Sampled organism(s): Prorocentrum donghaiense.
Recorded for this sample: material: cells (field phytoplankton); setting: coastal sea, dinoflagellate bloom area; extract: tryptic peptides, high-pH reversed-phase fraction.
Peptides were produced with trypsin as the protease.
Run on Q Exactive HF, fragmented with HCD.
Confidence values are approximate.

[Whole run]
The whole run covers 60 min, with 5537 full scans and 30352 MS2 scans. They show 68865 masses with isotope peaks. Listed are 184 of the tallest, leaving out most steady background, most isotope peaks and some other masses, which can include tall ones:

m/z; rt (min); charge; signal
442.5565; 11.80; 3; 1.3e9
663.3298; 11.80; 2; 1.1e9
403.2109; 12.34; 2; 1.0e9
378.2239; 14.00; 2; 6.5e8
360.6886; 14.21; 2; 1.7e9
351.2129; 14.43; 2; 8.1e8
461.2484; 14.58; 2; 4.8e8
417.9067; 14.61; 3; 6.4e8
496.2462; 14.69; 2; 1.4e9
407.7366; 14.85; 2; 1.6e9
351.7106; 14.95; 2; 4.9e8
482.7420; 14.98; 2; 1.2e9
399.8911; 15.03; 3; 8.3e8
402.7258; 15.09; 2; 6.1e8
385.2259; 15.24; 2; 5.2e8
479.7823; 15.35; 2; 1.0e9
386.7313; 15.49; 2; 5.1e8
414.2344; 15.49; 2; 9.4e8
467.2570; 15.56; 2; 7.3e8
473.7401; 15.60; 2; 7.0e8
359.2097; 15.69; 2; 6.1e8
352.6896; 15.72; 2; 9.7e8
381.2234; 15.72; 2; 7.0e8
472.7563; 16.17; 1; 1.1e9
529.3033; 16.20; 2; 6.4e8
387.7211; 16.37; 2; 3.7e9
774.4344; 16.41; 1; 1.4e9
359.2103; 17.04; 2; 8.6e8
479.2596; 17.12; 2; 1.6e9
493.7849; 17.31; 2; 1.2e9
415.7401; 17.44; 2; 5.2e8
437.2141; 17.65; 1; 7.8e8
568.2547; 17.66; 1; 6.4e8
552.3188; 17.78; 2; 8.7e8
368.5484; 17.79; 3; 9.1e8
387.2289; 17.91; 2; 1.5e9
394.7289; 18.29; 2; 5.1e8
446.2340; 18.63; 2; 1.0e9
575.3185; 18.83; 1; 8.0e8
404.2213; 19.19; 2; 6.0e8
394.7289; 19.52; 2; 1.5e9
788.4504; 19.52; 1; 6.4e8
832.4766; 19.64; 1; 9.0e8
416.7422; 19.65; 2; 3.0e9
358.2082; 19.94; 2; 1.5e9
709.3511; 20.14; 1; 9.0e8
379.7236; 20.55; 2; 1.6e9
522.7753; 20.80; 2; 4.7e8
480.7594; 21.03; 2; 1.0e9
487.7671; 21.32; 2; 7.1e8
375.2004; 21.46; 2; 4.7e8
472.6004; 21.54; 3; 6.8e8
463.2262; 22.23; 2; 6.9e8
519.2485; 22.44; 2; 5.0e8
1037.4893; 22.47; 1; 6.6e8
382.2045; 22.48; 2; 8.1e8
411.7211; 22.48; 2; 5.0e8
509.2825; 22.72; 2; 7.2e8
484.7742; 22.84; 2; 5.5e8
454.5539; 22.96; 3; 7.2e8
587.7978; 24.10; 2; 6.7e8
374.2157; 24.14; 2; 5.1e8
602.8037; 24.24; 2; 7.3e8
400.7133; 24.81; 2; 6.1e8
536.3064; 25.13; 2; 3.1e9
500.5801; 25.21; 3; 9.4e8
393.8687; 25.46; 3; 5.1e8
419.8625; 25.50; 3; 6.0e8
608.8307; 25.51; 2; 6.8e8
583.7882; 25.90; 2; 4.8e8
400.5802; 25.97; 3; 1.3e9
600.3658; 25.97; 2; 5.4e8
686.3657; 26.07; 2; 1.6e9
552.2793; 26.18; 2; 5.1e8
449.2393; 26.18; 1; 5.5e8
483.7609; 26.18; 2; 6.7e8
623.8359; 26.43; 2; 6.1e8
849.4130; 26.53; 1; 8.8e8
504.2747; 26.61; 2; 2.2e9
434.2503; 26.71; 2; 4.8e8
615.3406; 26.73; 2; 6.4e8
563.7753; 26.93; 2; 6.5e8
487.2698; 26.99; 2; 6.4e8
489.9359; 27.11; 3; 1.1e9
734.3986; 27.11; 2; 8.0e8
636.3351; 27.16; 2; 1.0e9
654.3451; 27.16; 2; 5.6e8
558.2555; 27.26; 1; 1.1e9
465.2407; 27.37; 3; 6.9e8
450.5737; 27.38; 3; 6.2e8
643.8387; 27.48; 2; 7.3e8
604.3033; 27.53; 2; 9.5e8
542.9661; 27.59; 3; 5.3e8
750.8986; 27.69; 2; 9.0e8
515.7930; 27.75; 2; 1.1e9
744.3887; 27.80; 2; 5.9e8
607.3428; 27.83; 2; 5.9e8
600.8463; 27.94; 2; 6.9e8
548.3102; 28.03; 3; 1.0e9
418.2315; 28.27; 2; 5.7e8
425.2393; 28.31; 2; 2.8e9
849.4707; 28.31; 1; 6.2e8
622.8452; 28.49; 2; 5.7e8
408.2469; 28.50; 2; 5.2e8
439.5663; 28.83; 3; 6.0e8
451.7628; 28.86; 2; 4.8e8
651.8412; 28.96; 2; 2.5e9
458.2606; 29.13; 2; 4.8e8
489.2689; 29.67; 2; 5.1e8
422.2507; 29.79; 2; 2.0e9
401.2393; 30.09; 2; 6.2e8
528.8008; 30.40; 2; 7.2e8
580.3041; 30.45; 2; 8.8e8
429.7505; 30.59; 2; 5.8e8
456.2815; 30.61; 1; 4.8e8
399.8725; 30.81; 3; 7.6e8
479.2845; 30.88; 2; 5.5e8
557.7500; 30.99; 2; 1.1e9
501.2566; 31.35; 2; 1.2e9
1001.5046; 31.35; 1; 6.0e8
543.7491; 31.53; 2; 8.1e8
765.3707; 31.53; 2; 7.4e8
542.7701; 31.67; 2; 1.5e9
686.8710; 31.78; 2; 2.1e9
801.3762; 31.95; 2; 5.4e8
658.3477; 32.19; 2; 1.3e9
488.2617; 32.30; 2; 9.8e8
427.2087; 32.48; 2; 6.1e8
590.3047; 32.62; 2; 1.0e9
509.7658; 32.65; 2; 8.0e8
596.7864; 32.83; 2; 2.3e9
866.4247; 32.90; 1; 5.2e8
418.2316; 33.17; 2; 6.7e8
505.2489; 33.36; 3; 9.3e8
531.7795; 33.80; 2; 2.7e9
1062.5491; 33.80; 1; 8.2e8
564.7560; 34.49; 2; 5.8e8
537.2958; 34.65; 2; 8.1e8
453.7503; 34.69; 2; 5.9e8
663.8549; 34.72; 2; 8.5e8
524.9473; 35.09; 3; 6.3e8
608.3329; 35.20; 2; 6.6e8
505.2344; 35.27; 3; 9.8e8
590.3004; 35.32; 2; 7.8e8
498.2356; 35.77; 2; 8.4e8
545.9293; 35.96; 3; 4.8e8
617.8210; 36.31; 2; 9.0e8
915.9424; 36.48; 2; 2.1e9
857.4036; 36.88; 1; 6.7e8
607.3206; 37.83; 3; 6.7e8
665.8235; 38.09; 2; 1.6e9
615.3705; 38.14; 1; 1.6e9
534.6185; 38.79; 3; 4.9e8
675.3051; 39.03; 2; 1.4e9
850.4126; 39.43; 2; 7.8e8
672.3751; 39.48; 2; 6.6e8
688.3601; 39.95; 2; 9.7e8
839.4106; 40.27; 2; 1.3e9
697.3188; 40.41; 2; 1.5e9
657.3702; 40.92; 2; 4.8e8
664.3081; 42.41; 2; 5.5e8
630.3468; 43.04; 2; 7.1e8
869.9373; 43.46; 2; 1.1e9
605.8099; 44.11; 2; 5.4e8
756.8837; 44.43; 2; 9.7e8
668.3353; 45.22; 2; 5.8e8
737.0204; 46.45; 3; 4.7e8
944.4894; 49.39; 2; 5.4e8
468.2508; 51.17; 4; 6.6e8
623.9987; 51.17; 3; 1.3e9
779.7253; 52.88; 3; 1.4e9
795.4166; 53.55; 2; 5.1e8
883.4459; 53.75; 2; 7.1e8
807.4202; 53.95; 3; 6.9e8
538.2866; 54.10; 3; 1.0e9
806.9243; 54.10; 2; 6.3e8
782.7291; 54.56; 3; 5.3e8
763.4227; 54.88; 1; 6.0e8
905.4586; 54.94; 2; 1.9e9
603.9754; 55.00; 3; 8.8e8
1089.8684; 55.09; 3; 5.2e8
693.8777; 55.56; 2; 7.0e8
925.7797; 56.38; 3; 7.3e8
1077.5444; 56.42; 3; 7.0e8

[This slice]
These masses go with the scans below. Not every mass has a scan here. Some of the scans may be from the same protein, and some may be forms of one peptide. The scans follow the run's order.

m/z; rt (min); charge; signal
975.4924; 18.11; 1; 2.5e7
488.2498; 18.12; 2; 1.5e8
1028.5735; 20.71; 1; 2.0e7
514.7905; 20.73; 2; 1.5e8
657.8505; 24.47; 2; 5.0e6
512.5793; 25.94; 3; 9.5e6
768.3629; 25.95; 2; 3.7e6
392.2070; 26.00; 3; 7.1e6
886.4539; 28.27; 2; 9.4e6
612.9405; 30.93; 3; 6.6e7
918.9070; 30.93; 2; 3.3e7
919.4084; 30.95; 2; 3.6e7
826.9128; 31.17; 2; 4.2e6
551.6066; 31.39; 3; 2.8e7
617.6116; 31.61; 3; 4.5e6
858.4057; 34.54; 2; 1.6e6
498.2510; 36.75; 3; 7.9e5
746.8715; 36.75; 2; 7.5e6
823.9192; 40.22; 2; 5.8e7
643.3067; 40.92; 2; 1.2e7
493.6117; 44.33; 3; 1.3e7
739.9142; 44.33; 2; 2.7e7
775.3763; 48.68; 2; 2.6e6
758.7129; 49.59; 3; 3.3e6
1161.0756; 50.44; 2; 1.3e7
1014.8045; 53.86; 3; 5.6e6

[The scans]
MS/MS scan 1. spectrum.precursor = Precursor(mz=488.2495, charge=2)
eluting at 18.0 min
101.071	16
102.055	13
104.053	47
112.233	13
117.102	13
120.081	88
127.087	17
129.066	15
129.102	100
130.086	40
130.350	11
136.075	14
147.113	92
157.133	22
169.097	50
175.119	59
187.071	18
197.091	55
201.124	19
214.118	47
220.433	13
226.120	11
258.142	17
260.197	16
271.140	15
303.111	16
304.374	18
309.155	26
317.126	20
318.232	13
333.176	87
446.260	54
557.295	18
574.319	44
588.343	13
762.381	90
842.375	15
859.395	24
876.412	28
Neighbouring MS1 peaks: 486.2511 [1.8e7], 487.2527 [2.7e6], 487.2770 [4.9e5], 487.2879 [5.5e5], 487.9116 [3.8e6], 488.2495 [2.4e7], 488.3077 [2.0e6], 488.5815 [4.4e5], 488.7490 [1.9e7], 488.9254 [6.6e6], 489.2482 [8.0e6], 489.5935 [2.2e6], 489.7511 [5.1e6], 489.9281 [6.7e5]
Proposed peptide: VNGMQIGEK, almost certain, 99%
Fragment assignments:
m/z 147.113: y1
m/z 333.176: y3
m/z 446.260: y4
m/z 574.319: y5
m/z 762.381: y7
m/z 214.118: b2
m/z 271.140: b3
m/z 129.102: y1-H2O
m/z 130.086: y1-NH3
m/z 258.142: y2-H2O
m/z 557.295: y5-NH3
m/z 859.395: y8-NH3
m/z 197.091: b2-NH3
m/z 187.071: internal GE
m/z 303.111: internal NGM
m/z 317.126: internal GMQ
m/z 101.071: Q immonium
m/z 102.055: E immonium
m/z 104.053: M immonium

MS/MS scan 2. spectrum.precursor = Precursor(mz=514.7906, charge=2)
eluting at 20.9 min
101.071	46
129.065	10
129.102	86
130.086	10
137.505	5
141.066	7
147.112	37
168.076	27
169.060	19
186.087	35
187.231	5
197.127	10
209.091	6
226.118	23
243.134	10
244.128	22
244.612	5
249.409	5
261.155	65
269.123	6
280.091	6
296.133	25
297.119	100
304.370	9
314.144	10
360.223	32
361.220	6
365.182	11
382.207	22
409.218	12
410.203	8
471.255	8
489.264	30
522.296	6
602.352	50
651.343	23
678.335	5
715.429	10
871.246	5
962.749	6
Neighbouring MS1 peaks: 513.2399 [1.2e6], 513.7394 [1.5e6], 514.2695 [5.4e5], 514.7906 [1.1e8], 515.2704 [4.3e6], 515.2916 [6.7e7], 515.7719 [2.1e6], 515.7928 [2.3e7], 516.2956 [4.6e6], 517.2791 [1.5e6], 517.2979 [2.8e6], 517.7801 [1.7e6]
Proposed peptide: QGQILEVNK, almost certain, 99%
Fragment assignments:
m/z 147.112: y1
m/z 261.155: y2
m/z 360.223: y3
m/z 489.264: y4
m/z 602.352: y5
m/z 715.429: y6
m/z 186.087: b2
m/z 314.144: b3
m/z 129.102: y1-H2O
m/z 130.086: y1-NH3
m/z 244.128: y2-NH3
m/z 471.255: y4-H2O
m/z 168.076: b2-H2O
m/z 169.060: b2-NH3
m/z 296.133: b3-H2O
m/z 297.119: b3-NH3
m/z 409.218: b4-H2O
m/z 410.203: b4-NH3
m/z 522.296: b5-H2O
m/z 651.343: b6-H2O
m/z 101.071: a1
m/z 243.134: internal LE

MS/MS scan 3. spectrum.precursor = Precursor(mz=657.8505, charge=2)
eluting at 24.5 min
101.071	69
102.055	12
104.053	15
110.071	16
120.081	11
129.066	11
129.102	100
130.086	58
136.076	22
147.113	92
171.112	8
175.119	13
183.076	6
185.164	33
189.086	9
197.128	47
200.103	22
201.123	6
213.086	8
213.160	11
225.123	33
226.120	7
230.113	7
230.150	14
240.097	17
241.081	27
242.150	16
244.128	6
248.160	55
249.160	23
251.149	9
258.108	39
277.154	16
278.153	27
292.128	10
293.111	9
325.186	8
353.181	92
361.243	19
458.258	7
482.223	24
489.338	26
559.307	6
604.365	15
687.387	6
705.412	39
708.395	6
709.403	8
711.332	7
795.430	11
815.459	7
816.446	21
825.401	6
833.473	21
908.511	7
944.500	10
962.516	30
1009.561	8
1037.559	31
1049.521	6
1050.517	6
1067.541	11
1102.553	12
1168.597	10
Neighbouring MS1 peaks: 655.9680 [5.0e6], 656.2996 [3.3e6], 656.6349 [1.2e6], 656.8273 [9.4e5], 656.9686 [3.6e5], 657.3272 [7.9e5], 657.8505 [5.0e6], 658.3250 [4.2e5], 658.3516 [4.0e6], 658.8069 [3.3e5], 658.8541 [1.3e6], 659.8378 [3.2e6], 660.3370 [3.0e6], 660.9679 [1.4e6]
Proposed peptide: [Gln->pyro-Glu]-QLQEQTDKLTK, almost certain, 99%
Fragment assignments:
m/z 147.113: y1
m/z 248.160: y2
m/z 361.243: y3
m/z 489.338: y4
m/z 604.365: y5
m/z 705.412: y6
m/z 833.473: y7
m/z 962.516: y8
m/z 225.123: b2
m/z 353.181: b3
m/z 482.223: b4
m/z 711.332: b6
m/z 1067.541: b9
m/z 129.102: y1-H2O
m/z 130.086: y1-NH3
m/z 230.150: y2-H2O
m/z 815.459: y7-H2O
m/z 816.446: y7-NH3
m/z 944.500: y8-H2O
m/z 1049.521: b9-H2O
m/z 1050.517: b9-NH3
m/z 197.128: a2
m/z 325.186: a3
m/z 230.113: internal QT
m/z 240.097: internal QE-H2O
m/z 242.150: internal LQ
m/z 244.128: internal DK
m/z 258.108: internal QE
m/z 458.258: internal TDKL
m/z 101.071: Q immonium
m/z 102.055: E immonium

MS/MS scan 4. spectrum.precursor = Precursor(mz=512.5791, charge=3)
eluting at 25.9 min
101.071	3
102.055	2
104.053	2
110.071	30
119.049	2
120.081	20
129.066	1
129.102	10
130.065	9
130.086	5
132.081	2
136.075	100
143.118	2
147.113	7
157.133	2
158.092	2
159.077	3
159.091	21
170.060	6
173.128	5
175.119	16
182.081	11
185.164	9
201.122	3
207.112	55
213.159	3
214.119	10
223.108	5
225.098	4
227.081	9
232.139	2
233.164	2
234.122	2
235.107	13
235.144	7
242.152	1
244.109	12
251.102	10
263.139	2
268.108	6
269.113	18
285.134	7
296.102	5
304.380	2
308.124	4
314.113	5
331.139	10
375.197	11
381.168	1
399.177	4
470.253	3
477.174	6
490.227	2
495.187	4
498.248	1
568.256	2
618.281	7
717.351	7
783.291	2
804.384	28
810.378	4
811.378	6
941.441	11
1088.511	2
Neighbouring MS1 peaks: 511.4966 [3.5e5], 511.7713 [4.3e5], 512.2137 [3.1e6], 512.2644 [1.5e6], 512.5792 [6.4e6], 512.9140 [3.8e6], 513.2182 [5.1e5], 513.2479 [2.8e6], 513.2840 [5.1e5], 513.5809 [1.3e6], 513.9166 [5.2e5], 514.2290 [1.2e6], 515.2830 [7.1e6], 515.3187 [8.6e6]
Proposed peptide: AYVNFHSVQDAER, almost certain, 99%
Fragment assignments:
m/z 175.119: y1
m/z 375.197: y3
m/z 490.227: y4
m/z 618.281: y5
m/z 717.351: y6
m/z 804.384: y7
m/z 941.441: y8
m/z 1088.511: y9
m/z 235.107: b2
m/z 158.092: y1-NH3
m/z 207.112: a2
m/z 214.119: internal VN
m/z 225.098: internal HS
m/z 235.144: internal YV-CO
m/z 263.139: internal YV
m/z 285.134: internal FH
m/z 399.177: internal NFH
m/z 498.248: internal VNFH
m/z 101.071: Q immonium
m/z 102.055: E immonium
m/z 110.071: H immonium
m/z 120.081: F immonium
m/z 136.075: Y immonium

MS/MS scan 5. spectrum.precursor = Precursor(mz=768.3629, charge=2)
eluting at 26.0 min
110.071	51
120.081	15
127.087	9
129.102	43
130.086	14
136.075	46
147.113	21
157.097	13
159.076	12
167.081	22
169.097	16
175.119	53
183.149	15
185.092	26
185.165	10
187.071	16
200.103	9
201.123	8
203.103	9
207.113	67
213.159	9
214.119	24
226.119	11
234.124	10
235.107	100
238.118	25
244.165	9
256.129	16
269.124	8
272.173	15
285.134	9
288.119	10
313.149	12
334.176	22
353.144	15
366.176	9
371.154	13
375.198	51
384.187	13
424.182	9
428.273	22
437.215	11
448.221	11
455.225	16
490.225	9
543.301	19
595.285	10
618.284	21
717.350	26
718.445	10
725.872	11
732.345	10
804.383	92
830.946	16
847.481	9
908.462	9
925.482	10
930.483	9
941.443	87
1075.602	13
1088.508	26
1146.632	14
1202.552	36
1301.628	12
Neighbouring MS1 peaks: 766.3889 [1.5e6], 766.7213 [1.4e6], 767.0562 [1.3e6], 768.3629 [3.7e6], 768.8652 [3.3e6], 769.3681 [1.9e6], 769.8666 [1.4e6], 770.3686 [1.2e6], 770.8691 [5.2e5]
Same neutral mass as scan 4, in a different charge state and at about the same time. Recurring here: that scan's y1, y3, y4, y5, y6, y7, y8 and y9.
Proposed peptide: AYVNFHSVQDAER, almost certain, 99%
Fragment assignments:
m/z 175.119: y1
m/z 375.198: y3
m/z 490.225: y4
m/z 618.284: y5
m/z 717.350: y6
m/z 804.383: y7
m/z 941.443: y8
m/z 1088.508: y9
m/z 1202.552: y10
m/z 1301.628: y11
m/z 235.107: b2
m/z 334.176: b3
m/z 448.221: b4
m/z 595.285: b5
m/z 732.345: b6
m/z 207.113: a2
m/z 159.076: internal DA-CO
m/z 187.071: internal DA
m/z 214.119: internal VN
m/z 285.134: internal FH
m/z 110.071: H immonium
m/z 120.081: F immonium
m/z 136.075: Y immonium

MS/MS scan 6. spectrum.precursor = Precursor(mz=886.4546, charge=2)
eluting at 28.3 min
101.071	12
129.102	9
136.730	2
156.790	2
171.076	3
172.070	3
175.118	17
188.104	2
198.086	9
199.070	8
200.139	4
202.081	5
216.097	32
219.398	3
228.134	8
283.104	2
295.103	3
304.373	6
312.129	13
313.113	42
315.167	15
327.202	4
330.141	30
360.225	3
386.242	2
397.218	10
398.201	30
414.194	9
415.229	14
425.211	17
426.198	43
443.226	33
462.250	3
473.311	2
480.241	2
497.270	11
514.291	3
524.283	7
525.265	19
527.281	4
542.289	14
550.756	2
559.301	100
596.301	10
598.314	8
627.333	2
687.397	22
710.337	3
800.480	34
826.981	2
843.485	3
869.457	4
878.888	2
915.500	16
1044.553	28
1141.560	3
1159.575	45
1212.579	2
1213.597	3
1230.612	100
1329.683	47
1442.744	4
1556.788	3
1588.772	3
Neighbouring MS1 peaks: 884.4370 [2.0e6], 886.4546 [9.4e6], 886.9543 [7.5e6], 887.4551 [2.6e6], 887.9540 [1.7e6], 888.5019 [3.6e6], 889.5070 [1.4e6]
Proposed peptide: QSNLVADEDLKPGMVR, almost certain, 99%
Fragment assignments:
m/z 175.118: y1
m/z 462.250: y4
m/z 559.301: y5
m/z 687.397: y6
m/z 800.480: y7
m/z 915.500: y8
m/z 1044.553: y9
m/z 1159.575: y10
m/z 1230.612: y11
m/z 1329.683: y12
m/z 1442.744: y13
m/z 1556.788: y14
m/z 216.097: b2
m/z 330.141: b3
m/z 443.226: b4
m/z 542.289: b5
m/z 1213.597: b11
m/z 1141.560: y10-H2O
m/z 198.086: b2-H2O
m/z 199.070: b2-NH3
m/z 312.129: b3-H2O
m/z 313.113: b3-NH3
m/z 425.211: b4-H2O
m/z 426.198: b4-NH3
m/z 524.283: b5-H2O
m/z 525.265: b5-NH3
m/z 596.301: b6-NH3
m/z 710.337: b7-H2O
m/z 101.071: a1
m/z 188.104: a2
m/z 415.229: a4
m/z 200.139: internal NL-CO
m/z 202.081: internal SN
m/z 228.134: internal NL
m/z 315.167: internal SNL
m/z 327.202: internal NLV

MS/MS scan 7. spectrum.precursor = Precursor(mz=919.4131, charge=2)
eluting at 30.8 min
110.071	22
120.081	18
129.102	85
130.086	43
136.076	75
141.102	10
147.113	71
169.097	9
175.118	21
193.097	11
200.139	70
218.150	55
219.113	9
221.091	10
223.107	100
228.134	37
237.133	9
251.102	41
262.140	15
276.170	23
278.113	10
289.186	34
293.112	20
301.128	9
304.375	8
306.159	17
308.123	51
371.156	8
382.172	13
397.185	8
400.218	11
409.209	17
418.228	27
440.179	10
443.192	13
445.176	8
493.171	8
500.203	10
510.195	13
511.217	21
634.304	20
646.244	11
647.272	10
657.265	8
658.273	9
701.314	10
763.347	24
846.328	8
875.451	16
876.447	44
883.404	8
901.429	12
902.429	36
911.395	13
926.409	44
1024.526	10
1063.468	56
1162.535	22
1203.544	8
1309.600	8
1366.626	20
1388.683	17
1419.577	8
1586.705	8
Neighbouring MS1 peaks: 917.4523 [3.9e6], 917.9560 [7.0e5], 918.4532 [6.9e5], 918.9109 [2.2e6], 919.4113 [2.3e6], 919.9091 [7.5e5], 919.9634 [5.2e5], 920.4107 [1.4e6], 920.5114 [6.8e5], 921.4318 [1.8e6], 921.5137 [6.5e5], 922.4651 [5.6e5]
Proposed peptide: SYGYGFVHYETDEAAK at M+1, almost certain, 99%
Fragment assignments:
m/z 147.113: y1
m/z 218.150: y2
m/z 289.186: y3
m/z 418.228: y4
m/z 634.304: y6
m/z 763.347: y7
m/z 926.409: y8
m/z 1063.468: y9
m/z 1162.535: y10
m/z 1309.600: y11
m/z 1366.626: y12
m/z 1586.705: y14
m/z 251.102: b2
m/z 308.123: b3
m/z 911.395: b8
m/z 1419.577: b12
m/z 129.102: y1-H2O
m/z 130.086: y1-NH3
m/z 200.139: y2-H2O
m/z 400.218: y4-H2O
m/z 510.195: b5-H2O
m/z 657.265: b6-H2O
m/z 223.107: a2
m/z 883.404: a8
m/z 193.097: internal YG-CO
m/z 221.091: internal YG
m/z 237.133: internal VH
m/z 278.113: internal GYG
m/z 293.112: internal YE
m/z 301.128: internal HY
m/z 110.071: H immonium
m/z 120.081: F immonium
m/z 136.076: Y immonium
m/z 658.273: b6-H2O iso1

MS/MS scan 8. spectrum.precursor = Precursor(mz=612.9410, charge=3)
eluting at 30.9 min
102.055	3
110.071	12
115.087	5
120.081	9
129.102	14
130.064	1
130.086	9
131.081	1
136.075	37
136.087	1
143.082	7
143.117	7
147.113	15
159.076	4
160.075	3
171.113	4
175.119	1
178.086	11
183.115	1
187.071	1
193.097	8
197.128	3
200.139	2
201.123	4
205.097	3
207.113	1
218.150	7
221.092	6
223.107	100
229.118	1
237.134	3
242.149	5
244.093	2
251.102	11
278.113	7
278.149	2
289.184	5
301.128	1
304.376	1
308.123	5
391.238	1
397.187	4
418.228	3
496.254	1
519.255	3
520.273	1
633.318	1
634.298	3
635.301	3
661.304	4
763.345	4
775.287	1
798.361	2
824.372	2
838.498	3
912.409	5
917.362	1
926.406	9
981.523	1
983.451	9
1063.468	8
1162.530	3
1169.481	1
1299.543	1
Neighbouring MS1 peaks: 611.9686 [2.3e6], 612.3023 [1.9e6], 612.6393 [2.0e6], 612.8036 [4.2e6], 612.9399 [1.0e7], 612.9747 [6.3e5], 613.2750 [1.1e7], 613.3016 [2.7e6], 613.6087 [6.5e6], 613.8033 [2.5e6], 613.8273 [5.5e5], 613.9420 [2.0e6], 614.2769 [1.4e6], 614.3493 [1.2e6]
Proposed peptide: SYGYGFVHYETDEAAK, almost certain, 99%
Fragment assignments:
m/z 147.113: y1
m/z 218.150: y2
m/z 289.184: y3
m/z 418.228: y4
m/z 634.298: y6
m/z 763.345: y7
m/z 926.406: y8
m/z 1063.468: y9
m/z 1162.530: y10
m/z 251.102: b2
m/z 308.123: b3
m/z 129.102: y1-H2O
m/z 130.086: y1-NH3
m/z 200.139: y2-H2O
m/z 201.123: y2-NH3
m/z 223.107: a2
m/z 115.087: internal AA-CO
m/z 143.082: internal AA
m/z 193.097: internal YG-CO
m/z 205.097: internal GF
m/z 221.092: internal YG
m/z 237.134: internal VH
m/z 278.113: internal GYG
m/z 301.128: internal HY
m/z 102.055: E immonium
m/z 110.071: H immonium
m/z 120.081: F immonium
m/z 136.075: Y immonium

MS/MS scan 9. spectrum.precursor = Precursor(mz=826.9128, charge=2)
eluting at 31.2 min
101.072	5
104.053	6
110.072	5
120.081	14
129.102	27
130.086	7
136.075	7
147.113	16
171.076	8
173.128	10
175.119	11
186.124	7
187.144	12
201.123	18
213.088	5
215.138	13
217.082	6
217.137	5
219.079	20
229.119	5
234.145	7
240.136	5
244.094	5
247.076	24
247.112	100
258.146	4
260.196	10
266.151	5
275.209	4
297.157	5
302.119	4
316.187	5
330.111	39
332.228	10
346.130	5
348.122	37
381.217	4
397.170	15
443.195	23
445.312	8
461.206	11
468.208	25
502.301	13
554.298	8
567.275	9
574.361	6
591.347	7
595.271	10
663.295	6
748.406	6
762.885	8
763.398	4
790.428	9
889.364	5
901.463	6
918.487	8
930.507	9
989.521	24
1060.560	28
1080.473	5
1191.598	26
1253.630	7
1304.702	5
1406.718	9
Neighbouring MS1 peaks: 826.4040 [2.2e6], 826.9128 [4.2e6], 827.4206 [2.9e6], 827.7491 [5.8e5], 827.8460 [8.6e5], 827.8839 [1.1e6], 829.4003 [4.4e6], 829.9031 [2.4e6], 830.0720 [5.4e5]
Proposed peptide: DMTLMAAQTDELGKK at M+1, highly likely, 90%
Fragment assignments:
m/z 147.113: y1
m/z 275.209: y2
m/z 332.228: y3
m/z 445.312: y4
m/z 574.361: y5
m/z 790.428: y7
m/z 918.487: y8
m/z 989.521: y9
m/z 1060.560: y10
m/z 1191.598: y11
m/z 1304.702: y12
m/z 247.076: b2
m/z 348.122: b3
m/z 461.206: b4
m/z 129.102: y1-H2O
m/z 130.086: y1-NH3
m/z 901.463: y8-NH3
m/z 330.111: b3-H2O
m/z 443.195: b4-H2O
m/z 219.079: a2
m/z 186.124: internal GK
m/z 187.144: internal TL-CO
m/z 215.138: internal TL
m/z 217.082: internal TD
m/z 101.072: Q immonium
m/z 104.053: M immonium

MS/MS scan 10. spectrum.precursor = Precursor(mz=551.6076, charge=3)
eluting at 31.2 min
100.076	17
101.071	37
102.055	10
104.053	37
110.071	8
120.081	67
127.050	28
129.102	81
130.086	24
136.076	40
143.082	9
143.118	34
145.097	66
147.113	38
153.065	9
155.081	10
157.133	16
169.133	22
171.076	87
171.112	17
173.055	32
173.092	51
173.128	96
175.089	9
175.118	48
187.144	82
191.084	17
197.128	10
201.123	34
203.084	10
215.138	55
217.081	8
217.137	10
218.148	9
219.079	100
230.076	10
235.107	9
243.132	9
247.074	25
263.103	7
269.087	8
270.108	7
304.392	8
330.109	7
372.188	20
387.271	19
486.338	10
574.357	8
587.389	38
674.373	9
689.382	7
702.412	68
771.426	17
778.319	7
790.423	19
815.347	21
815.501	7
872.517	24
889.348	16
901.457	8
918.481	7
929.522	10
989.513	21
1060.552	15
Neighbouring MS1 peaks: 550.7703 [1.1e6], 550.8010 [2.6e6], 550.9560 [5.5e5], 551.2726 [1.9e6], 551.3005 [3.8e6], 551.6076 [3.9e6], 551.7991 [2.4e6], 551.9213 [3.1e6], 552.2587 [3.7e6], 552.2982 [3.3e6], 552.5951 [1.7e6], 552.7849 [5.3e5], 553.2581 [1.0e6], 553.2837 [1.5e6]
Proposed peptide: DMTLMAAQTDELGKK at M+1, almost certain, 99%
Fragment assignments:
m/z 147.113: y1
m/z 574.357: y5
m/z 689.382: y6
m/z 790.423: y7
m/z 918.481: y8
m/z 989.513: y9
m/z 1060.552: y10
m/z 247.074: b2
m/z 129.102: y1-H2O
m/z 130.086: y1-NH3
m/z 901.457: y8-NH3
m/z 330.109: b3-H2O
m/z 219.079: a2
m/z 101.071: Q immonium
m/z 102.055: E immonium
m/z 104.053: M immonium

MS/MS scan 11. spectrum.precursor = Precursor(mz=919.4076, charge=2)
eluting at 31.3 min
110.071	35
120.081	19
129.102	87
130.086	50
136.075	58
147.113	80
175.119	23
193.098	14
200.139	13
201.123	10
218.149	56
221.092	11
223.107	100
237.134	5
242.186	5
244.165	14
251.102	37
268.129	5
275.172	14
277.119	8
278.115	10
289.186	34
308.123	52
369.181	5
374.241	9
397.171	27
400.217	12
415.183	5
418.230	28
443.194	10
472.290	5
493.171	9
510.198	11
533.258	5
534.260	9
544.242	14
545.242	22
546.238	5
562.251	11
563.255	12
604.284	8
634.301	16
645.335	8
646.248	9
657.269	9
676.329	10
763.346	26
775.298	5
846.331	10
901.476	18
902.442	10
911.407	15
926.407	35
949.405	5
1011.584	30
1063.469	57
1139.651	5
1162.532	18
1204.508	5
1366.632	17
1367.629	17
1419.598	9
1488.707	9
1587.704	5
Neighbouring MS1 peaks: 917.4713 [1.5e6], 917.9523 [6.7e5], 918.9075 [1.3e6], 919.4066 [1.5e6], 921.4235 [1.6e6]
Proposed peptide: SYGYGFVHYETDEAAK at M+1, almost certain, 99%
Fragment assignments:
m/z 147.113: y1
m/z 218.149: y2
m/z 289.186: y3
m/z 418.230: y4
m/z 533.258: y5
m/z 634.301: y6
m/z 763.346: y7
m/z 926.407: y8
m/z 1063.469: y9
m/z 1162.532: y10
m/z 1366.632: y12
m/z 251.102: b2
m/z 308.123: b3
m/z 911.407: b8
m/z 1419.598: b12
m/z 129.102: y1-H2O
m/z 130.086: y1-NH3
m/z 200.139: y2-H2O
m/z 201.123: y2-NH3
m/z 400.217: y4-H2O
m/z 510.198: b5-H2O
m/z 657.269: b6-H2O
m/z 223.107: a2
m/z 193.098: internal YG-CO
m/z 221.092: internal YG
m/z 237.134: internal VH
m/z 278.115: internal GYG
m/z 110.071: H immonium
m/z 120.081: F immonium
m/z 136.075: Y immonium
m/z 534.260: y5 iso1
m/z 1367.629: y12 iso1

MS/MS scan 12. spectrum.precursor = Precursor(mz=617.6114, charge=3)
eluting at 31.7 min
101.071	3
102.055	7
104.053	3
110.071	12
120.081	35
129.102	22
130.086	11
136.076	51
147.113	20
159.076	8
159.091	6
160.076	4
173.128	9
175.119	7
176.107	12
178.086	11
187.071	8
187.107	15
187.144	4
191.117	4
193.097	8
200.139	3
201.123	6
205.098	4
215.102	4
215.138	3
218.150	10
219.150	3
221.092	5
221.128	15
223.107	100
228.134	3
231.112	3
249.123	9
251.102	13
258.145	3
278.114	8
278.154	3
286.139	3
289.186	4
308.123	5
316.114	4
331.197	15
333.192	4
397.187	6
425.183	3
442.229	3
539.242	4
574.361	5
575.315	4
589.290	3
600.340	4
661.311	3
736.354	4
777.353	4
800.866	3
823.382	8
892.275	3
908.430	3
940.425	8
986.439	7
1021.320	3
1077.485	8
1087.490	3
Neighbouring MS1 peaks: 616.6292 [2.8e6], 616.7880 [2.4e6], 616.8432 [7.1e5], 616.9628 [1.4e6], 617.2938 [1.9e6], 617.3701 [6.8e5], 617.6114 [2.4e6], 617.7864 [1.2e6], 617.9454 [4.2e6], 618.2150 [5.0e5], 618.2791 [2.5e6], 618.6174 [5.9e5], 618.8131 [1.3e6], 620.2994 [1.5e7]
Proposed peptide: unknown

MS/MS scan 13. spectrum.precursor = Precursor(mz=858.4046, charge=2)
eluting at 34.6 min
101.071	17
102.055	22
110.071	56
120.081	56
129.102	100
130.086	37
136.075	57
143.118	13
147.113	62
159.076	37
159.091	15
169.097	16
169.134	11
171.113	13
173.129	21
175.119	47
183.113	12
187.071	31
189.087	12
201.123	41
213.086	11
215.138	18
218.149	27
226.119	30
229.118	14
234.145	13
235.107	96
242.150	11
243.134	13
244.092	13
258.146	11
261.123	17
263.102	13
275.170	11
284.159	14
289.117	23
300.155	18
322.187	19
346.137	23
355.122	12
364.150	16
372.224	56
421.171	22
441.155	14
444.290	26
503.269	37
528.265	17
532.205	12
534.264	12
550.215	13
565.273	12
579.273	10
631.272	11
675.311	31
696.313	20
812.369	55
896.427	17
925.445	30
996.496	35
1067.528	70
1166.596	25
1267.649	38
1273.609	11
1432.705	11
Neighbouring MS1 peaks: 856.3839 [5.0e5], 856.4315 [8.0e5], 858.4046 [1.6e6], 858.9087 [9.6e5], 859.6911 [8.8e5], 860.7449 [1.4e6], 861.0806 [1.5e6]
Proposed peptide: DAN[Deamidated]FTVAAIHGDMPQK, highly likely, 95%
Fragment assignments:
m/z 147.113: y1
m/z 275.170: y2
m/z 372.224: y3
m/z 503.269: y4
m/z 675.311: y6
m/z 812.369: y7
m/z 925.445: y8
m/z 996.496: y9
m/z 1067.528: y10
m/z 534.264: y10++
m/z 1166.596: y11
m/z 1267.649: y12
m/z 187.071: b2
m/z 550.215: b5
m/z 129.102: y1-H2O
m/z 130.086: y1-NH3
m/z 258.146: y2-NH3
m/z 532.205: b5-H2O
m/z 631.272: b6-H2O
m/z 159.076: a2
m/z 143.118: internal VA-CO
m/z 171.113: internal VA
m/z 173.129: internal TV-CO
m/z 183.113: internal TV-H2O
m/z 201.123: internal TV
m/z 226.119: internal PQ
m/z 235.107: internal N[Deamidated]F-CO
m/z 242.150: internal VAA
m/z 263.102: internal N[Deamidated]F
m/z 322.187: internal AIH
m/z 346.137: internal N[Deamidated]FT-H2O
m/z 364.150: internal N[Deamidated]FT
m/z 441.155: internal HGDM
m/z 101.071: Q immonium
m/z 110.071: H immonium
m/z 120.081: F immonium

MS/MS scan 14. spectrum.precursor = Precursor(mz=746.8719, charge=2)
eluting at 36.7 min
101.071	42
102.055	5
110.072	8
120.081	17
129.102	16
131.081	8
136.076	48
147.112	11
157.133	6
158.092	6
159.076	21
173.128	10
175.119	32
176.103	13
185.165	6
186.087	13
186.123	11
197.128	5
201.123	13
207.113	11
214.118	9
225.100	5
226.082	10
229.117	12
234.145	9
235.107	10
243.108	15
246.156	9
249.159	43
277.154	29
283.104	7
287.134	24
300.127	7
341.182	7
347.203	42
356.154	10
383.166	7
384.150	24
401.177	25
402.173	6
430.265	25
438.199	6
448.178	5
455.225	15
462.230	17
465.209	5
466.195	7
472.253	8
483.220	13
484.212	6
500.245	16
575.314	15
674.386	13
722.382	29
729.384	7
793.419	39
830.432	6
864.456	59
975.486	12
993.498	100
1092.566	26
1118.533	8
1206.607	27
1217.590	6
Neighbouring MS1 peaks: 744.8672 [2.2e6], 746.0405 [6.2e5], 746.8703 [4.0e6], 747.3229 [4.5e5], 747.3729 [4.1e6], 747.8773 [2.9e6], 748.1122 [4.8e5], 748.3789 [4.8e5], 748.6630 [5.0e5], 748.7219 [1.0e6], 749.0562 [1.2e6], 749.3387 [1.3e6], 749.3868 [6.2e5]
Proposed peptide: TGQNVEAAFLDTAR, almost certain, 99%
Fragment assignments:
m/z 175.119: y1
m/z 246.156: y2
m/z 347.203: y3
m/z 462.230: y4
m/z 575.314: y5
m/z 722.382: y6
m/z 793.419: y7
m/z 864.456: y8
m/z 993.498: y9
m/z 1092.566: y10
m/z 1206.607: y11
m/z 159.076: b2
m/z 287.134: b3
m/z 401.177: b4
m/z 500.245: b5
m/z 158.092: y1-NH3
m/z 975.486: y9-H2O
m/z 383.166: b4-H2O
m/z 384.150: b4-NH3
m/z 483.220: b5-NH3
m/z 131.081: a2
m/z 472.253: a5
m/z 186.087: internal GQ
m/z 186.123: internal NV-CO
m/z 201.123: internal VE-CO
m/z 214.118: internal NV
m/z 229.117: internal VE
m/z 243.108: internal QN
m/z 300.127: internal GQN
m/z 101.071: Q immonium
m/z 102.055: E immonium
m/z 120.081: F immonium

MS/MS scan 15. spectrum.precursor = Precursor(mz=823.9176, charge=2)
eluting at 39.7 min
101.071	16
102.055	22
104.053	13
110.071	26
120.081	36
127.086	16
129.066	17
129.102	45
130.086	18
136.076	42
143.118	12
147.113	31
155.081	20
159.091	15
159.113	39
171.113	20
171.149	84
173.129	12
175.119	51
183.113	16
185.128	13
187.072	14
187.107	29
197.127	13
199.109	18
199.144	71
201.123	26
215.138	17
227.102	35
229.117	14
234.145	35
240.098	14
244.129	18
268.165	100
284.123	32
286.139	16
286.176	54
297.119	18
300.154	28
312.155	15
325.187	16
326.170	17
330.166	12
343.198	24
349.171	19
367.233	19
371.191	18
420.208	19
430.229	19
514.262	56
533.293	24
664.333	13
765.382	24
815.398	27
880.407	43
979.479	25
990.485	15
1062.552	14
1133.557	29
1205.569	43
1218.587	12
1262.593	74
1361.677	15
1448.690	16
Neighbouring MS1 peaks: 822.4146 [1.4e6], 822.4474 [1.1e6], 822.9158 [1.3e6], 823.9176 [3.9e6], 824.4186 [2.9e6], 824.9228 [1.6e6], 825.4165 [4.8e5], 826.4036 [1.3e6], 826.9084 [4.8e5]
Proposed peptide: none found

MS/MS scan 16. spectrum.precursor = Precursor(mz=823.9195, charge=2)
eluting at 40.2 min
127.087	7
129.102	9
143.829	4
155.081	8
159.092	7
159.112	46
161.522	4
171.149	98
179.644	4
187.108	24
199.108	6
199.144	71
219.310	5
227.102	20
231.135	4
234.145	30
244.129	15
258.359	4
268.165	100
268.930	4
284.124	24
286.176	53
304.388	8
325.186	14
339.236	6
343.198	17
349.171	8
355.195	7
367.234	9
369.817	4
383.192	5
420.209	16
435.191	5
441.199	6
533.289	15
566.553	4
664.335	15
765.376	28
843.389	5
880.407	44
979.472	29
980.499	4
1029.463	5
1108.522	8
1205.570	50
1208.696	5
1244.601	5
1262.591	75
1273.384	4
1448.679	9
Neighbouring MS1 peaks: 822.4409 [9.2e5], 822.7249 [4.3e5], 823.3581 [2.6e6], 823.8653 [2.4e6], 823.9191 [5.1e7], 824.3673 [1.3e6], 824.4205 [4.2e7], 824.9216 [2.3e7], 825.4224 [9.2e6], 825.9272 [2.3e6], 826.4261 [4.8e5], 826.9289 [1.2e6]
Proposed peptide: none found

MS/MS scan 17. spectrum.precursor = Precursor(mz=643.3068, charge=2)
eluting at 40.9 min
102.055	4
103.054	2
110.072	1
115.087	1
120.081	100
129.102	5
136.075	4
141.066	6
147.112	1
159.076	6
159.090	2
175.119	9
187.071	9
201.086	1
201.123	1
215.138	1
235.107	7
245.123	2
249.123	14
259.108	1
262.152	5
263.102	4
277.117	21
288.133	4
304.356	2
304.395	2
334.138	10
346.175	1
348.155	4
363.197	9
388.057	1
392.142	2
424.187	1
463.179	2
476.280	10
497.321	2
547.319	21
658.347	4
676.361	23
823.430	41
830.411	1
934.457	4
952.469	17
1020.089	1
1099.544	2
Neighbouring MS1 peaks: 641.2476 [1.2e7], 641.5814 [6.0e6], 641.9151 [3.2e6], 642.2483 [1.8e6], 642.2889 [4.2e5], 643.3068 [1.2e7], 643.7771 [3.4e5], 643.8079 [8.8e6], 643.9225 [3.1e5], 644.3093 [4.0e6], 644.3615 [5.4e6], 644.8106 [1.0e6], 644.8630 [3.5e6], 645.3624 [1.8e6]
Proposed peptide: ADFEFEALTSR, almost certain, 99%
Fragment assignments:
m/z 175.119: y1
m/z 262.152: y2
m/z 363.197: y3
m/z 476.280: y4
m/z 547.319: y5
m/z 676.361: y6
m/z 823.430: y7
m/z 952.469: y8
m/z 1099.544: y9
m/z 187.071: b2
m/z 334.138: b3
m/z 463.179: b4
m/z 245.123: y2-NH3
m/z 346.175: y3-NH3
m/z 658.347: y6-H2O
m/z 934.457: y8-H2O
m/z 159.076: a2
m/z 201.086: internal EA
m/z 215.138: internal LT
m/z 235.107: internal DF-CO
m/z 249.123: internal FE-CO
m/z 259.108: internal FE-H2O
m/z 263.102: internal DF
m/z 277.117: internal FE
m/z 348.155: internal FEA
m/z 392.142: internal DFE
m/z 424.187: internal FEF
m/z 102.055: E immonium
m/z 120.081: F immonium

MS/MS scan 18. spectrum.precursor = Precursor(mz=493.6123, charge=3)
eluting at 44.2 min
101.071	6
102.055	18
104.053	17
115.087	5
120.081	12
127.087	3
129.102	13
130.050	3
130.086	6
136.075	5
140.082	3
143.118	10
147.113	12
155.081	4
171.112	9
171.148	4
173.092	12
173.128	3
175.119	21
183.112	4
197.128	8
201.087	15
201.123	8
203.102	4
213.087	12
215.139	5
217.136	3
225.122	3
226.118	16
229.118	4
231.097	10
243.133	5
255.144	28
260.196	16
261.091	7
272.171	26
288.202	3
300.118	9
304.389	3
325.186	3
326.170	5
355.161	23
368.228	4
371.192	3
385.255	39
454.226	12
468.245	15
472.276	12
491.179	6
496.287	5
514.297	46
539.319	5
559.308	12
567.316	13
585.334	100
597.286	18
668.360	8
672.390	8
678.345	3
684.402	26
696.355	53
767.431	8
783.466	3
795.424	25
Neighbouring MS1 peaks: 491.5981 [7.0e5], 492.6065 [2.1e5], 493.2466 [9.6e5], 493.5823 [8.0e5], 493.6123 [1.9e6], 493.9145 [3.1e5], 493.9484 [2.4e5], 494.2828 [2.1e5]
Proposed peptide: VPQELEVVAELPR, almost certain, 99%
Fragment assignments:
m/z 175.119: y1
m/z 272.171: y2
m/z 385.255: y3
m/z 514.297: y4
m/z 585.334: y5
m/z 684.402: y6
m/z 783.466: y7
m/z 197.128: b2
m/z 325.186: b3
m/z 454.226: b4
m/z 567.316: b5
m/z 696.355: b6
m/z 795.424: b7
m/z 255.144: y2-NH3
m/z 368.228: y3-NH3
m/z 496.287: y4-H2O
m/z 678.345: b6-H2O
m/z 539.319: a5
m/z 668.360: a6
m/z 767.431: a7
m/z 143.118: internal VA-CO
m/z 171.112: internal VA
m/z 173.092: internal AE-CO
m/z 201.087: internal AE
m/z 201.123: internal EV-CO
m/z 215.139: internal EL-CO
m/z 225.122: internal EL-H2O
m/z 226.118: internal PQ
m/z 229.118: internal EV
m/z 243.133: internal EL
m/z 355.161: internal PQE
m/z 371.192: internal QEL
m/z 468.245: internal PQEL
m/z 597.286: internal PQELE
m/z 101.071: Q immonium
m/z 102.055: E immonium

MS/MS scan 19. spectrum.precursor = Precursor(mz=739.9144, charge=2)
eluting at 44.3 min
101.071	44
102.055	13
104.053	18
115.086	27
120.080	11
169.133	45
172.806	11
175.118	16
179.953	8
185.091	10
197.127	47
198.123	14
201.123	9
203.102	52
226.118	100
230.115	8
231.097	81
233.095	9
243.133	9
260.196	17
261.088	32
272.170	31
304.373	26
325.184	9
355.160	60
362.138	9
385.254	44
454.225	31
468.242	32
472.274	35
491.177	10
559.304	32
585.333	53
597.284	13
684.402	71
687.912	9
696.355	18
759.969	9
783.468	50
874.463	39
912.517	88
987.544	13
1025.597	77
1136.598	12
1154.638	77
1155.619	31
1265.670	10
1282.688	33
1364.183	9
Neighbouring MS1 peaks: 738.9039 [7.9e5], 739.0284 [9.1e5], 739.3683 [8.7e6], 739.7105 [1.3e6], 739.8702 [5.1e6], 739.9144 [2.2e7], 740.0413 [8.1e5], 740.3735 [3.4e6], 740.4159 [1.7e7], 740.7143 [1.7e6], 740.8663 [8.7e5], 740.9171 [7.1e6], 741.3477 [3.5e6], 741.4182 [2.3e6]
The same neutral mass as scan 18, in a different charge state and at about the same time. Shared peaks include that scan's b4, b6, y1, y2, y3, y5, y6 and y7.
Proposed peptide: VPQELEVVAELPR, almost certain, 99%
Fragment assignments:
m/z 175.118: y1
m/z 272.170: y2
m/z 385.254: y3
m/z 585.333: y5
m/z 684.402: y6
m/z 783.468: y7
m/z 912.517: y8
m/z 1025.597: y9
m/z 1154.638: y10
m/z 1282.688: y11
m/z 197.127: b2
m/z 325.184: b3
m/z 454.225: b4
m/z 696.355: b6
m/z 1265.670: y11-NH3
m/z 169.133: a2
m/z 198.123: internal PQ-CO
m/z 226.118: internal PQ
m/z 243.133: internal EL
m/z 355.160: internal PQE
m/z 468.242: internal PQEL
m/z 597.284: internal PQELE
m/z 101.071: Q immonium
m/z 102.055: E immonium

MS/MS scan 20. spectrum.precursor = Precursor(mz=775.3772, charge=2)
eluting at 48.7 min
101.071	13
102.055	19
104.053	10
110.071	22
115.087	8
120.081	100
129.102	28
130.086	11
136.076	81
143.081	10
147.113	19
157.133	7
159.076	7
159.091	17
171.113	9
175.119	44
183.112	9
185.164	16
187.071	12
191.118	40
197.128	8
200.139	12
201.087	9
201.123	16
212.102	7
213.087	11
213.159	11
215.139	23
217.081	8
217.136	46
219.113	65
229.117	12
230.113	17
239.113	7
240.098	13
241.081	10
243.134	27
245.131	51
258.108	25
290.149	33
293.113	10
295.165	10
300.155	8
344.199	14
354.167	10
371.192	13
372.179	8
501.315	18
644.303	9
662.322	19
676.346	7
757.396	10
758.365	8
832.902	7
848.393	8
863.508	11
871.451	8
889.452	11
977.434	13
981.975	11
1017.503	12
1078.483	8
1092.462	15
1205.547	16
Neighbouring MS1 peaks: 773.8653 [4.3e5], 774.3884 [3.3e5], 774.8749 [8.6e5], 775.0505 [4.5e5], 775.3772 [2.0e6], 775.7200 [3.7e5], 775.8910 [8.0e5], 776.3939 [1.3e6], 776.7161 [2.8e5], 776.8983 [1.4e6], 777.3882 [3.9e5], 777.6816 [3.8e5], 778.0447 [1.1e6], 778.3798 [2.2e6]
Proposed peptide: MLVLDEADEMLNR at M+1, almost certain, 99%
Fragment assignments:
m/z 175.119: y1
m/z 662.322: y5
m/z 848.393: y7
m/z 977.434: y8
m/z 1092.462: y9
m/z 1205.547: y10
m/z 245.131: b2
m/z 344.199: b3
m/z 644.303: y11-NH3++
m/z 217.136: a2
m/z 102.055: E immonium
m/z 104.053: M immonium

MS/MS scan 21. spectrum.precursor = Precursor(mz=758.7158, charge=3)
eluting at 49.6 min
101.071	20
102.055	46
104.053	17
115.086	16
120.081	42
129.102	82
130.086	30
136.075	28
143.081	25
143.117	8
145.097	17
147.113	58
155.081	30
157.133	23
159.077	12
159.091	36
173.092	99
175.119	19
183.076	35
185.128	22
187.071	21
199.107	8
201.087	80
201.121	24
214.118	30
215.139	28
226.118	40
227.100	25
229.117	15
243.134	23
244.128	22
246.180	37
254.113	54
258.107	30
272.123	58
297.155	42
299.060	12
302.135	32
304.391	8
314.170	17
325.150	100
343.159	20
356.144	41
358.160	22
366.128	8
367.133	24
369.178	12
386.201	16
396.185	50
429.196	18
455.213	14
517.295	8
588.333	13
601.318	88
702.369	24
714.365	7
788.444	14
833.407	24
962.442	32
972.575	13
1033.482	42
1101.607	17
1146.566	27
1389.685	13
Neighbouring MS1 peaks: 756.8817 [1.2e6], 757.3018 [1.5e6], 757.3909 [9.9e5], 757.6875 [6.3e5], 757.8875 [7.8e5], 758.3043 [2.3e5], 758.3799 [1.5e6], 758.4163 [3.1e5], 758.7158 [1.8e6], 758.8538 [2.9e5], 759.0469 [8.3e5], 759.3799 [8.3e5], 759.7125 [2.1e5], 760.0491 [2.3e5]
Proposed peptide: EAAAALEDIDKLAEMTPEEVK at M+1, almost certain, 99%
Fragment assignments:
m/z 147.113: y1
m/z 246.180: y2
m/z 601.318: y5
m/z 702.369: y6
m/z 833.407: y7
m/z 962.442: y8
m/z 1033.482: y9
m/z 1146.566: y10
m/z 1389.685: y12
m/z 201.087: b2
m/z 272.123: b3
m/z 343.159: b4
m/z 129.102: y1-H2O
m/z 130.086: y1-NH3
m/z 183.076: b2-H2O
m/z 254.113: b3-H2O
m/z 325.150: b4-H2O
m/z 396.185: b5-H2O
m/z 102.055: a1
m/z 173.092: a2
m/z 244.128: a3
m/z 115.086: internal AA-CO
m/z 143.081: internal AA
m/z 157.133: internal AL-CO
m/z 185.128: internal AL
m/z 199.107: internal TP
m/z 201.121: internal DI-CO
m/z 214.118: internal AAA
m/z 215.139: internal LE-CO
m/z 227.100: internal PE
m/z 229.117: internal DI
m/z 243.134: internal LE
m/z 314.170: internal ALE
m/z 356.144: internal PEE
m/z 358.160: internal LED
m/z 429.196: internal ALED
m/z 455.213: internal PEEV
m/z 104.053: M immonium

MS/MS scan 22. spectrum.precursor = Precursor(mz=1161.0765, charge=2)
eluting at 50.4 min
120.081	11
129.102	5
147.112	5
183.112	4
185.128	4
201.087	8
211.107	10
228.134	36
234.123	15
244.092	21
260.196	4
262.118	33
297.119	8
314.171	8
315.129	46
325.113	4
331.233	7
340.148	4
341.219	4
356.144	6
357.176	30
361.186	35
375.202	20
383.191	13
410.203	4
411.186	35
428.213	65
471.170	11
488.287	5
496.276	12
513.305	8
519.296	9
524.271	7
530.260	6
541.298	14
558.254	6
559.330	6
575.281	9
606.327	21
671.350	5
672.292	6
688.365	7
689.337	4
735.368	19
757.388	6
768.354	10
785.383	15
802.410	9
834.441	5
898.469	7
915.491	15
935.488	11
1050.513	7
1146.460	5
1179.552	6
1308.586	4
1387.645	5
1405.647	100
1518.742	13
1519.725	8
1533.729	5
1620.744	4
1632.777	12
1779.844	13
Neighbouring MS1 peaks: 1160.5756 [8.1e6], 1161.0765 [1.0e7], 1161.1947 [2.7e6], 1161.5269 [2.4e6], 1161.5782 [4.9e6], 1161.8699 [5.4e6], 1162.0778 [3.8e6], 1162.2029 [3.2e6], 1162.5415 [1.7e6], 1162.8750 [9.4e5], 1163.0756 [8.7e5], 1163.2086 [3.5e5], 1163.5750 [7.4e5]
Proposed peptide: LNEAIFNLPEEDTVESGMALK at M+1, almost certain, 98%
Fragment assignments:
m/z 147.112: y1
m/z 260.196: y2
m/z 331.233: y3
m/z 519.296: y5
m/z 606.327: y6
m/z 735.368: y7
m/z 834.441: y8
m/z 935.488: y9
m/z 1050.513: y10
m/z 1179.552: y11
m/z 1308.586: y12
m/z 1405.647: y13
m/z 1518.742: y14
m/z 1632.777: y15
m/z 1779.844: y16
m/z 228.134: b2
m/z 357.176: b3
m/z 428.213: b4
m/z 541.298: b5
m/z 688.365: b6
m/z 802.410: b7
m/z 915.491: b8
m/z 129.102: y1-H2O
m/z 1387.645: y13-H2O
m/z 211.107: b2-NH3
m/z 340.148: b3-NH3
m/z 410.203: b4-H2O
m/z 411.186: b4-NH3
m/z 524.271: b5-NH3
m/z 785.383: b7-NH3
m/z 898.469: b8-NH3
m/z 513.305: a5
m/z 185.128: internal AI
m/z 201.087: internal EA
m/z 234.123: internal FN-CO
m/z 244.092: internal NE
m/z 262.118: internal FN
m/z 297.119: internal NEA-H2O
m/z 314.171: internal EAI
m/z 315.129: internal NEA
m/z 356.144: internal PEE
m/z 375.202: internal IFN
m/z 471.170: internal PEED
m/z 488.287: internal IFNL
m/z 120.081: F immonium

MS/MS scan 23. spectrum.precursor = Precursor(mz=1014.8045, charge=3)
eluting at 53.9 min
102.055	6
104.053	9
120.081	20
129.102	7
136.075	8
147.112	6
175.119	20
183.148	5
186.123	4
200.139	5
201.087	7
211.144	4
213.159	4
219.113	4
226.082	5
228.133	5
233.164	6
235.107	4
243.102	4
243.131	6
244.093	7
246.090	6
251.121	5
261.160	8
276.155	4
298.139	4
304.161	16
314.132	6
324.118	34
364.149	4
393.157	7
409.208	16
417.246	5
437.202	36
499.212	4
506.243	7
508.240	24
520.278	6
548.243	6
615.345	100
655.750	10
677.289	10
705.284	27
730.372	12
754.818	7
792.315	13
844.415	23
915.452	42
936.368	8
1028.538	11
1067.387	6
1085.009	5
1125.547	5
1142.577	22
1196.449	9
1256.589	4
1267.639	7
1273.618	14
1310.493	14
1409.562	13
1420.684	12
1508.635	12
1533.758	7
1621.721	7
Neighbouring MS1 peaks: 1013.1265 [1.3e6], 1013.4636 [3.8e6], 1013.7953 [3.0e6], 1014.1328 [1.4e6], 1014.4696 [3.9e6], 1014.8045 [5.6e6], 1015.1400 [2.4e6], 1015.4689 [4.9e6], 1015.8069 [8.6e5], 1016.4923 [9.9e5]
Proposed peptide: RDFEEN[Deamidated]GSMENVVLFMNLANDPTIER at M+1, highly likely, 90%
Fragment assignments:
m/z 175.119: y1
m/z 304.161: y2
m/z 417.246: y3
m/z 615.345: y5
m/z 730.372: y6
m/z 844.415: y7
m/z 915.452: y8
m/z 1028.538: y9
m/z 1142.577: y10
m/z 1273.618: y11
m/z 1420.684: y12
m/z 1533.758: y13
m/z 1125.547: y20++
m/z 548.243: b4
m/z 677.289: b5
m/z 792.315: b6
m/z 936.368: b8
m/z 1196.449: b10
m/z 1310.493: b11
m/z 655.750: b11++
m/z 1409.562: b12
m/z 705.284: b12++
m/z 1508.635: b13
m/z 754.818: b13++
m/z 1621.721: b14
m/z 1256.589: y11-NH3
m/z 200.139: internal NL-CO
m/z 213.159: internal VL
m/z 226.082: internal EN-H2O
m/z 228.133: internal NL
m/z 233.164: internal LF-CO
m/z 243.131: internal IE
m/z 244.093: internal EN
m/z 246.090: internal MN
m/z 261.160: internal LF
m/z 314.132: internal DPT
m/z 393.157: internal FMN
m/z 506.243: internal LFMN
m/z 102.055: E immonium
m/z 104.053: M immonium
m/z 120.081: F immonium

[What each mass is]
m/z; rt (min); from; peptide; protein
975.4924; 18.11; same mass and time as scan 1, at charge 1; VNGMQIGEK; Polyadenylate-binding protein (A0ABN9Y406)
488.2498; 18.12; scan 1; VNGMQIGEK; Polyadenylate-binding protein (A0ABN9Y406)
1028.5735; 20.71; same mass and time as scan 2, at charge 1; QGQILEVNK; Vacuolar proton pump subunit B (A0ABN9YG72)
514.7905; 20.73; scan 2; QGQILEVNK; Vacuolar proton pump subunit B (A0ABN9YG72)
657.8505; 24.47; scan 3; [Gln->pyro-Glu]-QLQEQTDKLTK; Uncharacterized protein (A0ABN9X593)
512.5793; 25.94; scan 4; AYVNFHSVQDAER; Polyadenylate-binding protein (A0ABN9Y406)
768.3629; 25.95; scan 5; AYVNFHSVQDAER; Polyadenylate-binding protein (A0ABN9Y406)
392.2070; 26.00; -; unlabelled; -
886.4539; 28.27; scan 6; QSNLVADEDLKPGMVR; Cytochrome c oxidase polypeptide II (A0ABN9TBX9)
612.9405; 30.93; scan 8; SYGYGFVHYETDEAAK; a variant or close relative of Polyadenylate-binding protein (A0ABN9Y406)
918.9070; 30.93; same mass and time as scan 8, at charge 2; SYGYGFVHYETDEAAK; a variant or close relative of Polyadenylate-binding protein (A0ABN9Y406)
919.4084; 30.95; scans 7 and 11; SYGYGFVHYETDEAAK at M+1; a variant or close relative of Polyadenylate-binding protein (A0ABN9Y406)
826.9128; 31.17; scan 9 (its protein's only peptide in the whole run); DMTLMAAQTDELGKK at M+1; Alanine--tRNA ligase (A0ABN9S382) (rests on one peptide)
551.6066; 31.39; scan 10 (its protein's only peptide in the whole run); DMTLMAAQTDELGKK at M+1; Alanine--tRNA ligase (A0ABN9S382) (rests on one peptide)
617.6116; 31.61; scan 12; unlabelled; -
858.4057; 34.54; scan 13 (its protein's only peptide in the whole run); DAN[Deamidated]FTVAAIHGDMPQK; RNA helicase (A0ABN9U884) (rests on one peptide)
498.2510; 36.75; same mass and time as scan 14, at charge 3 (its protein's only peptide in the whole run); TGQNVEAAFLDTAR; Uncharacterized protein (A0ABN9XMH1) (rests on one peptide)
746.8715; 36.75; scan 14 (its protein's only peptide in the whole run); TGQNVEAAFLDTAR; Uncharacterized protein (A0ABN9XMH1) (rests on one peptide)
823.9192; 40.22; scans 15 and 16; unlabelled; -
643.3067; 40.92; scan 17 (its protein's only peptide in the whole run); ADFEFEALTSR; RAP domain-containing protein (A0ABN9W0C8) (rests on one peptide)
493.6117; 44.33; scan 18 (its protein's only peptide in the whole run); VPQELEVVAELPR; Uncharacterized protein (A0ABN9Q6I6) (rests on one peptide)
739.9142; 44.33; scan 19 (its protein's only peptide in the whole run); VPQELEVVAELPR; Uncharacterized protein (A0ABN9Q6I6) (rests on one peptide)
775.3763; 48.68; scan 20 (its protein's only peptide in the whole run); MLVLDEADEMLNR at M+1; RNA helicase (A0ABN9U884) (rests on one peptide)
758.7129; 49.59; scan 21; EAAAALEDIDKLAEMTPEEVK at M+1; Uncharacterized protein (A0ABN9X593)
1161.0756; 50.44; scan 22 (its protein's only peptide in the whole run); LNEAIFNLPEEDTVESGMALK at M+1; Uncharacterized protein (A0ABN9V2C1) (rests on one peptide)
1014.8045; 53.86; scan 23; RDFEEN[Deamidated]GSMENVVLFMNLANDPTIER at M+1; Vacuolar proton pump subunit B (A0ABN9YG72)

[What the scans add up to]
- Scans 1, 4, 5, 7, 8 and 11: 3 peptides of Polyadenylate-binding protein (PCOR1329_LOCUS82339, A0ABN9Y406, Prorocentrum cordatum) or of its close relatives.
- Scans 2 and 23: 2 peptides of Vacuolar proton pump subunit B (PCOR1329_LOCUS85538, A0ABN9YG72, Prorocentrum cordatum). These scans cover residues 58-66 and 220-245 of its 493 residues.
- Scans 3 and 21: 2 peptides of Uncharacterized protein (PCOR1329_LOCUS72656, A0ABN9X593, Prorocentrum cordatum). These scans cover residues 742-752 and 785-805 of its 2109 residues.
- Scans 13 and 20: 2 peptides of RNA helicase (PCOR1329_LOCUS45219, A0ABN9U884, Prorocentrum cordatum). These scans cover residues 168-180 and 284-299 of its 319 residues.